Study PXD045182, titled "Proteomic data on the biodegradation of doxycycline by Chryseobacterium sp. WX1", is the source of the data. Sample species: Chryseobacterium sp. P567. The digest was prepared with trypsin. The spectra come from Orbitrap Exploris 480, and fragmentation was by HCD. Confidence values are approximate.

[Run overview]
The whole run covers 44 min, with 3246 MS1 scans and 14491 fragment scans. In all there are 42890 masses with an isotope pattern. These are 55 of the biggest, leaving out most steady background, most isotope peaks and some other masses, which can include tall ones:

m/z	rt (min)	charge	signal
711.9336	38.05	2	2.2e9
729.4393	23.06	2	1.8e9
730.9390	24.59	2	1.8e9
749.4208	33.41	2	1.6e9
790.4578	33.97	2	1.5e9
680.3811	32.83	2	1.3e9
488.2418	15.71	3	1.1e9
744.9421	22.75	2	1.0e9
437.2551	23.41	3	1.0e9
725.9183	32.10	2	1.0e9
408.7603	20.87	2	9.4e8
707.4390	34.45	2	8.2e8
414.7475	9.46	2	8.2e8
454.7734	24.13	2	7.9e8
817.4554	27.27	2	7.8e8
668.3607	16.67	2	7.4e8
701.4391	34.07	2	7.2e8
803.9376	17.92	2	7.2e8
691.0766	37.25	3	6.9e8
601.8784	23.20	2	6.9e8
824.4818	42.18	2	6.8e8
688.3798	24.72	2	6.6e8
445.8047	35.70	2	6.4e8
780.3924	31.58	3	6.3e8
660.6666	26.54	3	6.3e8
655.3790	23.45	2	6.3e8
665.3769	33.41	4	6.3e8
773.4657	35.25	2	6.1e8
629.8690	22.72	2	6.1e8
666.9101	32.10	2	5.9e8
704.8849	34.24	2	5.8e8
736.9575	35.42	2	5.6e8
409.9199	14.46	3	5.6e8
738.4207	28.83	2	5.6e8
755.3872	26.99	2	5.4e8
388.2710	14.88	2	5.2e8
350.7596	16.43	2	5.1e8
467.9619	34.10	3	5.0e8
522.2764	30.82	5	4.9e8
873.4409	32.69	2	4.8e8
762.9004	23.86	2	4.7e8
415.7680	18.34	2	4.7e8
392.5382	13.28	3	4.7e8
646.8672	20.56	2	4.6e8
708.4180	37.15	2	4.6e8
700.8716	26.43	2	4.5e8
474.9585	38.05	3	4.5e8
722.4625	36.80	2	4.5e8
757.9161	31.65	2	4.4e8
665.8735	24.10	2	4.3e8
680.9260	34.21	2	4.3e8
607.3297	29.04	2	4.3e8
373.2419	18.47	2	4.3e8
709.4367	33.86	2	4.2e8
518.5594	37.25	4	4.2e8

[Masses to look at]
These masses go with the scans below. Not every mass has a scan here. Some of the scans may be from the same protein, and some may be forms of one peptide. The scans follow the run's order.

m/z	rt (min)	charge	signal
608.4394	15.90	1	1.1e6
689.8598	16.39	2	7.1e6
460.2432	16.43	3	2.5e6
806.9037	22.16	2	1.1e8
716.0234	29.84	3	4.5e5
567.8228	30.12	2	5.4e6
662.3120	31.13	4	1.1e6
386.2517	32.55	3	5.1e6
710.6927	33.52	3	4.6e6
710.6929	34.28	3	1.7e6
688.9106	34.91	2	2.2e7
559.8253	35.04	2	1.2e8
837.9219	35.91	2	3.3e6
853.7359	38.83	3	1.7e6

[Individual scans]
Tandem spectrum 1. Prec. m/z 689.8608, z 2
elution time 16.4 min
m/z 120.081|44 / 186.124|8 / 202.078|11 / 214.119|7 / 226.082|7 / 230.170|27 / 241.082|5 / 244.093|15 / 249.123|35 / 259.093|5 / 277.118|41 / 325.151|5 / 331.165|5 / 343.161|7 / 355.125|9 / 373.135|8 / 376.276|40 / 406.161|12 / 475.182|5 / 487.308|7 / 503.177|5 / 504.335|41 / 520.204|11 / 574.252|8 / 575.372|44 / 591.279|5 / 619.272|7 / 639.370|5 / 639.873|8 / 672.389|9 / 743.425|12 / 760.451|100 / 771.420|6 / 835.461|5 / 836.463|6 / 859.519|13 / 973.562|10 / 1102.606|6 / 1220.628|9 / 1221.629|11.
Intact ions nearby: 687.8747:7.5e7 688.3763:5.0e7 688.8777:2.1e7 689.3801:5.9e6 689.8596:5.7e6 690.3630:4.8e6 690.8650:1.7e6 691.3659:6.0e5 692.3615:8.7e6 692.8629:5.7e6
Suggested sequence: FEENVANAQK(tmt)
P(correct): 99%
Protein: Damage-inducible protein DinB (EU348_10915, A0A411DMR8, Chryseobacterium indologenes)
Interpreted peaks: 760.451 y5, 120.081 immonium F, 575.372 y3, 277.118 b2, 504.335 y2, 376.276 y1, 249.123 a2, 230.170 whole tag, 244.093 int EN, 859.519 y6, 743.425 y5-NH3, 406.161 b3, 520.204 b4, 973.562 y7, 672.389 y4-NH3, 355.125 int EEN-H2O, 373.135 int EEN, 186.124 int NV-CO, 487.308 y2-NH3, 343.161 int ENV, 214.119 int NV, 619.272 b5, 226.082 int EN-H2O, 1102.606 y8, 325.151 int ENV-H2O, 503.177 b4-NH3, 591.279 a5, 259.093 int EE, 241.082 int EE-H2O

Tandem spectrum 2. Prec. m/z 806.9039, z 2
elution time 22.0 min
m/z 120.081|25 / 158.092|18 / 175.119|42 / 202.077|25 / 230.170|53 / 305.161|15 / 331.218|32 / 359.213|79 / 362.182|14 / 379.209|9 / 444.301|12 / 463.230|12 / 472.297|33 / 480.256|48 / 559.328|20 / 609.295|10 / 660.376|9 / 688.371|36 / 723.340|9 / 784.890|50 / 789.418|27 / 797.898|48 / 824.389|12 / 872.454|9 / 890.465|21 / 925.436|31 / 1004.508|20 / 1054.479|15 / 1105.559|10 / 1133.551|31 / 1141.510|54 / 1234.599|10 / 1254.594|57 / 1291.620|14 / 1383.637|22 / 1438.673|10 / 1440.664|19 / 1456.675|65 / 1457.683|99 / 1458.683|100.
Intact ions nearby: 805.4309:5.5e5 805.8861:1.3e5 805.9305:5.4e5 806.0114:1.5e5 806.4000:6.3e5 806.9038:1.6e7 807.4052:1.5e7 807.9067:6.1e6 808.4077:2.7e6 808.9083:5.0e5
Suggested sequence: (tmt)-ELSETTNETGFR
P(correct): 99%
Protein: GNAT family N-acetyltransferase (EU348_10545, A0A411DMJ9, Chryseobacterium indologenes)
Interpreted peaks: 359.213 b1, 1254.594 y11, 1141.510 y10, 230.170 whole tag, 797.898 precursor-H2O++, 480.256 y4, 175.119 y1, 688.371 b4, 472.297 b2, 331.218 a1, 925.436 y8, 1133.551 b8, 789.418 b5, 120.081 immonium F, 890.465 b6, 559.328 b3, 1004.508 b7, 158.092 y1-NH3, 305.161 y2-NH3, 1054.479 y9, 362.182 y3-NH3, 1291.620 b10, 444.301 a2, 824.389 y7, 1234.599 b9, 609.295 y5, 1105.559 a8, 723.340 y6, 379.209 y3, 660.376 a4, 872.454 b6-H2O

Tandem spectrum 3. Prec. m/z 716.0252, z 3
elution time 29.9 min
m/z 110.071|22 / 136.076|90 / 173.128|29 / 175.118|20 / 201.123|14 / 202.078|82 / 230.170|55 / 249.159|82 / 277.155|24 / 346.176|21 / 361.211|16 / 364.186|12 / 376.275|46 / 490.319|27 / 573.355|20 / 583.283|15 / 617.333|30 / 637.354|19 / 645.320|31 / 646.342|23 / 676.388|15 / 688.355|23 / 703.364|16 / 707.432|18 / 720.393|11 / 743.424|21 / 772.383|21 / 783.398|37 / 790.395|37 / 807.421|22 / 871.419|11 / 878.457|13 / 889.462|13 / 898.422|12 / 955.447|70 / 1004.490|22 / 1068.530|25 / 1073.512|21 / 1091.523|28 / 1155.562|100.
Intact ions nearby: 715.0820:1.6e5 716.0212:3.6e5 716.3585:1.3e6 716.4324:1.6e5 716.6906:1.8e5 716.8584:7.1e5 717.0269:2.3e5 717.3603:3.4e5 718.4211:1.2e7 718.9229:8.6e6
Suggested sequence: (tmt)-MVGEGSVDSLASM(ox)M(ox)NK(tmt)
P(correct): 99%
Protein: GNAT family N-acetyltransferase (EU348_10545, A0A411DMJ9, Chryseobacterium indologenes)
Interpreted peaks: 230.170 whole tag, 376.275 y1, 790.395 b6, 1091.523 b9, 490.319 y2, 646.342 b4, 1004.490 b8, 807.421 y5-CH4SO, 772.383 b6-H2O, 1073.512 b9-H2O, 573.355 y3-CH4SO, 637.354 y3, 703.364 b5, 361.211 b1, 878.457 y6-CH4SO, 889.462 b7, 720.393 y4-CH4SO, 871.419 y5

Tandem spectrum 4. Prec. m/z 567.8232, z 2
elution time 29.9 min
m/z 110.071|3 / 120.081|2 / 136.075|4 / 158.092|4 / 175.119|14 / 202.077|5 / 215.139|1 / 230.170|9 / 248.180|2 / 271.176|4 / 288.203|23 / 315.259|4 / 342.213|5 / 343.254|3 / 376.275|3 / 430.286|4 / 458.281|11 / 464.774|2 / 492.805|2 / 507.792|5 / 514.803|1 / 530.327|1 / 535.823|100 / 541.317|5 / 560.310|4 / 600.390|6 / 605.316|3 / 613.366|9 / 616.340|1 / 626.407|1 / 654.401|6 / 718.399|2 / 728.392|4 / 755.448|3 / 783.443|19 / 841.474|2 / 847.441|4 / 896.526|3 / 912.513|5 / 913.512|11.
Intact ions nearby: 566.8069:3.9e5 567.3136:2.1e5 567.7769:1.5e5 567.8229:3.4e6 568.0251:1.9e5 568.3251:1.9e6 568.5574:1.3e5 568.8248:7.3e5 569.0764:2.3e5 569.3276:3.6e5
Suggested sequence: (tmt)-IDM(ox)IELR
P(correct): 99%
Protein: MoxR family ATPase (EU348_11940, A0A411DNA2, Chryseobacterium indologenes)
Interpreted peaks: 535.823 precursor-CH4SO++, 288.203 y2, 783.443 b5-CH4SO, 175.119 y1, 458.281 b2, 230.170 whole tag, 613.366 y5-CH4SO, 654.401 b4-CH4SO, 541.317 b3-CH4SO, 430.286 a2, 315.259 a1, 728.392 y6-CH4SO, 271.176 y2-NH3, 158.092 y1-NH3, 847.441 b5, 343.254 b1, 605.316 b3, 896.526 b6-CH4SO, 718.399 b4, 530.327 y4

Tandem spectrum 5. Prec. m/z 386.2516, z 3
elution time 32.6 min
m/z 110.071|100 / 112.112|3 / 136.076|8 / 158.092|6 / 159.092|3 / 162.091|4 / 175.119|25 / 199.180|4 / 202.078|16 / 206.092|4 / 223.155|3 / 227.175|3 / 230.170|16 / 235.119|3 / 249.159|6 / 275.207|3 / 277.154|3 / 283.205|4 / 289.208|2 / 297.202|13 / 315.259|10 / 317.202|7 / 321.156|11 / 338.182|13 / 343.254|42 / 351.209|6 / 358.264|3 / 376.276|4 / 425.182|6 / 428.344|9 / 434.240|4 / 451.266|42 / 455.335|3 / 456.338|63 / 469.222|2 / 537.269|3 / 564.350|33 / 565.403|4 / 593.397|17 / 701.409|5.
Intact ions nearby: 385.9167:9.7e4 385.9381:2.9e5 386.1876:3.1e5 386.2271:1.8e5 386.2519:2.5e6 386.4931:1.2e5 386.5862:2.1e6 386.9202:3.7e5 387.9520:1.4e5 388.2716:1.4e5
Suggested sequence: (tmt)-LIHILYR
P(correct): 99%
Protein: GNAT family N-acetyltransferase (EU348_10545, A0A411DMJ9, Chryseobacterium indologenes)
Interpreted peaks: 110.071 immonium H, 456.338 b2, 343.254 b1, 451.266 y3, 564.350 y4, 175.119 y1, 593.397 b3, 230.170 whole tag, 338.182 y2, 297.202 b3++, 321.156 y2-NH3, 315.259 a1, 428.344 a2, 136.076 immonium Y, 249.159 int LY-CO, 158.092 y1-NH3, 351.209 y5++, 701.409 y5, 565.403 a3, 434.240 y3-NH3, 199.180 int IL-CO, 227.175 int IL, 277.154 int LY

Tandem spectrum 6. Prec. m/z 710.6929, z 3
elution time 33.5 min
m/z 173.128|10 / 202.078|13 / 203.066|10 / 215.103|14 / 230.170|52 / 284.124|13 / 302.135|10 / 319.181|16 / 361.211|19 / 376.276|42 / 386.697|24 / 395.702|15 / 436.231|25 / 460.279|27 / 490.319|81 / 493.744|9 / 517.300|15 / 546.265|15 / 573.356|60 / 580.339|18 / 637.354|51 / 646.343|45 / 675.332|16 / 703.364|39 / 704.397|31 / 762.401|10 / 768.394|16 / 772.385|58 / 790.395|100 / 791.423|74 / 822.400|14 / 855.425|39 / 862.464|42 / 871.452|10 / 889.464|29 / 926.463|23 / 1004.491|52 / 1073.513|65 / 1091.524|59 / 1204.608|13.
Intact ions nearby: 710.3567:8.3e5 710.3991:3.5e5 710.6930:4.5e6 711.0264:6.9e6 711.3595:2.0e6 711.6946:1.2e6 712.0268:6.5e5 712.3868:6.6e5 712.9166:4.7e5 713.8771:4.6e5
Against scan 3, the neutral mass is about 16.00 Da lighter. Recurring here: that scan's b5, b6, b7, b8, b9, y1, y2 and y3. Shifted by that mass: scan 3's y5 to 855.425.
Suggested sequence: (tmt)-MVGEGSVDSLASMM(ox)NK(tmt)
P(correct): 98%
Protein: GNAT family N-acetyltransferase (EU348_10545, A0A411DMJ9, Chryseobacterium indologenes)
Interpreted peaks: 790.395 b6, 490.319 y2, 791.423 y5-CH4SO, 1073.513 b9-H2O, 573.356 y3-CH4SO, 1091.524 b9, 772.385 b6-H2O, 1004.491 b8, 230.170 whole tag, 637.354 y3, 646.343 b4, 376.276 y1, 862.464 y6-CH4SO, 703.364 b5, 855.425 y5, 704.397 y4-CH4SO, 889.464 b7, 460.279 b2, 926.463 y6, 361.211 b1, 768.394 y4, 319.181 y3++, 517.300 b3, 215.103 int VD, 284.124 int SVD-H2O, 1204.608 b10, 203.066 int DS, 302.135 int SVD, 762.401 a6, 871.452 b7-H2O

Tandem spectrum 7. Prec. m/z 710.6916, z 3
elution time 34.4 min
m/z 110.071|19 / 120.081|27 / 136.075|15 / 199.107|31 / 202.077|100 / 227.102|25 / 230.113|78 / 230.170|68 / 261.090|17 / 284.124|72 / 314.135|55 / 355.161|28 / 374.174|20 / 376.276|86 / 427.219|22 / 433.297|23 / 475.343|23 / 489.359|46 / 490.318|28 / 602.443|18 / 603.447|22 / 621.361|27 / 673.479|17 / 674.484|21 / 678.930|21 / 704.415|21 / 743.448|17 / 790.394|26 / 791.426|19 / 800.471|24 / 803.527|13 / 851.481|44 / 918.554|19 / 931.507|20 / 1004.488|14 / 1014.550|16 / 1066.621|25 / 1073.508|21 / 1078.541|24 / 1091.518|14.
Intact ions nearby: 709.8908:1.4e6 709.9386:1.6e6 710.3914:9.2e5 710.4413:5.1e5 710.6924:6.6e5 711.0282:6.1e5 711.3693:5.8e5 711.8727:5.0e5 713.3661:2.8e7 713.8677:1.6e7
The same precursor as scan 6. A modification may sit on another residue here, which would move the fragments between the two sites. The peaks in common include that scan's b6, b8, b9, y1 and y2.
Suggested sequence: (tmt)-MVGEGSVDSLASM(ox)MNK(tmt)
P(correct): 85%
Protein: GNAT family N-acetyltransferase (EU348_10545, A0A411DMJ9, Chryseobacterium indologenes)
Interpreted peaks: 376.276 y1, 230.170 whole tag, 490.318 y2, 621.361 y3, 790.394 b6, 1073.508 b9-H2O, 791.426 y5-CH4SO, 1004.488 b8, 1091.518 b9

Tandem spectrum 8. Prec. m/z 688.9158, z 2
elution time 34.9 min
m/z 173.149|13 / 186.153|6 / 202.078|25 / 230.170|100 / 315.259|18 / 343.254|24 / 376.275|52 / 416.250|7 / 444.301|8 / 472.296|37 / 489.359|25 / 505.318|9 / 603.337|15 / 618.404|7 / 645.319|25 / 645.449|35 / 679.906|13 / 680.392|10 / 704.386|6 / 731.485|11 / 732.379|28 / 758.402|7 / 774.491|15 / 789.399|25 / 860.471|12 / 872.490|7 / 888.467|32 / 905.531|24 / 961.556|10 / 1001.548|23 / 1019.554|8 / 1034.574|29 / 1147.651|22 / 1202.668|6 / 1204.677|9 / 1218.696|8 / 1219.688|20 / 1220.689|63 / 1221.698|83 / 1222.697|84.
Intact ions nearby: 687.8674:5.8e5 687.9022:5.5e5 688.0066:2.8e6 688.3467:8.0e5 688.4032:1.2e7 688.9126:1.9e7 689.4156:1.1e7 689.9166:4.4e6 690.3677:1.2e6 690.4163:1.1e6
Suggested sequence: (tmt)-LEMEGVLK(tmt)
P(correct): 99%
Protein: 3'-phosphoesterase (EU348_02010, A0A411DI19, Chryseobacterium indologenes)
Interpreted peaks: 230.170 whole tag, 376.275 y1, 472.296 b2, 645.449 y4, 888.467 b6, 1034.574 y7, 732.379 b4, 489.359 y2, 789.399 b5, 343.254 b1, 905.531 y6, 1001.548 b7, 315.259 a1, 774.491 y5, 603.337 b3, 679.906 precursor-H2O++, 860.471 a6, 444.301 a2, 704.386 a4

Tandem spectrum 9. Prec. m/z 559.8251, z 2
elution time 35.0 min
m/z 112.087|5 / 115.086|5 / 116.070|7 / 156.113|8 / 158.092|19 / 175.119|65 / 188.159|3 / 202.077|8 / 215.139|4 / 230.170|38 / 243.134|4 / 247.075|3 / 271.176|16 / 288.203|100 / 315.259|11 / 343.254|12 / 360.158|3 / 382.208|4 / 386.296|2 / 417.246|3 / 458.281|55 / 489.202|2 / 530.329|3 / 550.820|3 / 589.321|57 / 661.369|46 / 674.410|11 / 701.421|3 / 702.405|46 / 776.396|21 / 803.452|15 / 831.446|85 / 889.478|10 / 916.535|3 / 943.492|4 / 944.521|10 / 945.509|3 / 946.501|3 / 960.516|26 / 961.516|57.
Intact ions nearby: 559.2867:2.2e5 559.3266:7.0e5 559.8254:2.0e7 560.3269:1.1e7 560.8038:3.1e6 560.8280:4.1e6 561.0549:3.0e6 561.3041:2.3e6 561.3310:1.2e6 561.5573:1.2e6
Compared with scan 4, this peptide measures about 16.00 Da lighter. Shared peaks include that scan's b1, b2, y1, y2 and y4. Moved by the same mass: scan 4's b3 to 589.321, b4 to 702.405, b5 to 831.446.
Suggested sequence: (tmt)-IDMIELR
P(correct): 99%
Protein: MoxR family ATPase (EU348_11940, A0A411DNA2, Chryseobacterium indologenes)
Interpreted peaks: 288.203 y2, 831.446 b5, 175.119 y1, 589.321 b3, 458.281 b2, 661.369 y5, 702.405 b4, 230.170 whole tag, 776.396 y6, 158.092 y1-NH3, 271.176 y2-NH3, 803.452 a5, 343.254 b1, 674.410 a4, 315.259 a1, 112.087 immonium R-NH3, 215.139 int IE-CO, 243.134 int IE, 247.075 int DM, 530.329 y4, 550.820 precursor-H2O++, 417.246 y3, 360.158 int DMI, 489.202 int DMIE

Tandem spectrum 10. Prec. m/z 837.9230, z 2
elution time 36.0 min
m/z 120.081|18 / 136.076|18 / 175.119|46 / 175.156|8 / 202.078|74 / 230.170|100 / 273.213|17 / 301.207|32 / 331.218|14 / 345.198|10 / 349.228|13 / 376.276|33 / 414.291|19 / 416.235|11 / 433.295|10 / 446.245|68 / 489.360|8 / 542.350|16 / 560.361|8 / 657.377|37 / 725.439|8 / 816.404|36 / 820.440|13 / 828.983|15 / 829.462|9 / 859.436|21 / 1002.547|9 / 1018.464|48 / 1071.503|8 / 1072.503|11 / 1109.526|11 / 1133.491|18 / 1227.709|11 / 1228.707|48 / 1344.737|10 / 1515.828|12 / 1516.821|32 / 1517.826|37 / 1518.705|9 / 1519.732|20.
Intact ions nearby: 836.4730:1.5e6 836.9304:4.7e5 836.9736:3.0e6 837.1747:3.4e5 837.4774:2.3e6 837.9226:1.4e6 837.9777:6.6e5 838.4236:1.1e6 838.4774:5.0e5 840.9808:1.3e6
Suggested sequence: (tmt)-ALQN(deam)SDYSLFMR
P(correct): 99%
Protein: GNAT family N-acetyltransferase (EU348_10545, A0A411DMJ9, Chryseobacterium indologenes)
Interpreted peaks: 230.170 whole tag, 1018.464 y8, 175.119 y1, 657.377 b4, 816.404 y6, 301.207 b1, 859.436 b6, 414.291 b2, 120.081 immonium F, 1133.491 y9, 136.076 immonium Y, 273.213 a1, 542.350 b3, 1109.526 b8

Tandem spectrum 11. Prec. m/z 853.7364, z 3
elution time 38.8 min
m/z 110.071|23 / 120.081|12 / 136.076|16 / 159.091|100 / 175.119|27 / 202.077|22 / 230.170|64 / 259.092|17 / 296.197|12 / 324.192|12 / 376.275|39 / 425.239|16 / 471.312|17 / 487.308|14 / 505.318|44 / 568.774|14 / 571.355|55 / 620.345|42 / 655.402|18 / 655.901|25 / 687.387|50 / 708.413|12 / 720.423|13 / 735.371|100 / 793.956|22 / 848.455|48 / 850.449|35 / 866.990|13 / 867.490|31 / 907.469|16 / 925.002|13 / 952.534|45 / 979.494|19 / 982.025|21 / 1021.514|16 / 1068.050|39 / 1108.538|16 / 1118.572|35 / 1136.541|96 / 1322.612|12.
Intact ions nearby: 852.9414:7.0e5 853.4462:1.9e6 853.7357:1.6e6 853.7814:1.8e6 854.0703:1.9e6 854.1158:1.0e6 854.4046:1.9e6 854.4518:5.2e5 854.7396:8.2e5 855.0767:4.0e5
Suggested sequence: (tmt)-IQSEYGNDWEEMIDDEK(tmt)
P(correct): 99%
Protein: Alpha-amylase (EU348_01395, A0A411DHQ8, Chryseobacterium indologenes)
Interpreted peaks: 735.371 y4, 159.091 immonium W, 1136.541 b8, 230.170 whole tag, 687.387 b4, 848.455 y5, 505.318 y2, 620.345 y3, 376.275 y1, 850.449 b5, 979.494 y6, 259.092 int EE, 471.312 b2, 136.076 immonium Y, 1021.514 b7, 1108.538 y7, 907.469 b6, 487.308 y2-H2O, 1322.612 b9

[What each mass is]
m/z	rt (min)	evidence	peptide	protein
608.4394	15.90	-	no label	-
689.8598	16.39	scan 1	FEENVANAQK(tmt)	Damage-inducible protein DinB (A0A411DMR8)
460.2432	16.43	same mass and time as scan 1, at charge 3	FEENVANAQK(tmt)	Damage-inducible protein DinB (A0A411DMR8)
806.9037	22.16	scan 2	(tmt)-ELSETTNETGFR	GNAT family N-acetyltransferase (A0A411DMJ9)
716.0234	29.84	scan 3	(tmt)-MVGEGSVDSLASM(ox)M(ox)NK(tmt)	GNAT family N-acetyltransferase (A0A411DMJ9)
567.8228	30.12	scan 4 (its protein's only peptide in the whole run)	(tmt)-IDM(ox)IELR	MoxR family ATPase (A0A411DNA2) (rests on one peptide)
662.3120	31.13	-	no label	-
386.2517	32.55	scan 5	(tmt)-LIHILYR	GNAT family N-acetyltransferase (A0A411DMJ9)
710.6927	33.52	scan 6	(tmt)-MVGEGSVDSLASMM(ox)NK(tmt)	GNAT family N-acetyltransferase (A0A411DMJ9)
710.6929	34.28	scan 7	(tmt)-MVGEGSVDSLASM(ox)MNK(tmt)	GNAT family N-acetyltransferase (A0A411DMJ9)
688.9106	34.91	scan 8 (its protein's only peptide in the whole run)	(tmt)-LEMEGVLK(tmt)	3'-phosphoesterase (A0A411DI19) (rests on one peptide)
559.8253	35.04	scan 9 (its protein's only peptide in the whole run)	(tmt)-IDMIELR	MoxR family ATPase (A0A411DNA2) (rests on one peptide)
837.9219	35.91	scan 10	(tmt)-ALQN(deam)SDYSLFMR	GNAT family N-acetyltransferase (A0A411DMJ9)
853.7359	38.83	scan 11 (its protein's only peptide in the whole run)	(tmt)-IQSEYGNDWEEMIDDEK(tmt)	Alpha-amylase (A0A411DHQ8) (rests on one peptide)

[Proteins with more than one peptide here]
- Scans 2, 3, 5, 6, 7 and 10: 4 peptides of GNAT family N-acetyltransferase (EU348_10545, A0A411DMJ9, Chryseobacterium indologenes). These scans cover residues 50-61, 115-126, 528-534 and 739-754 of its 802 residues.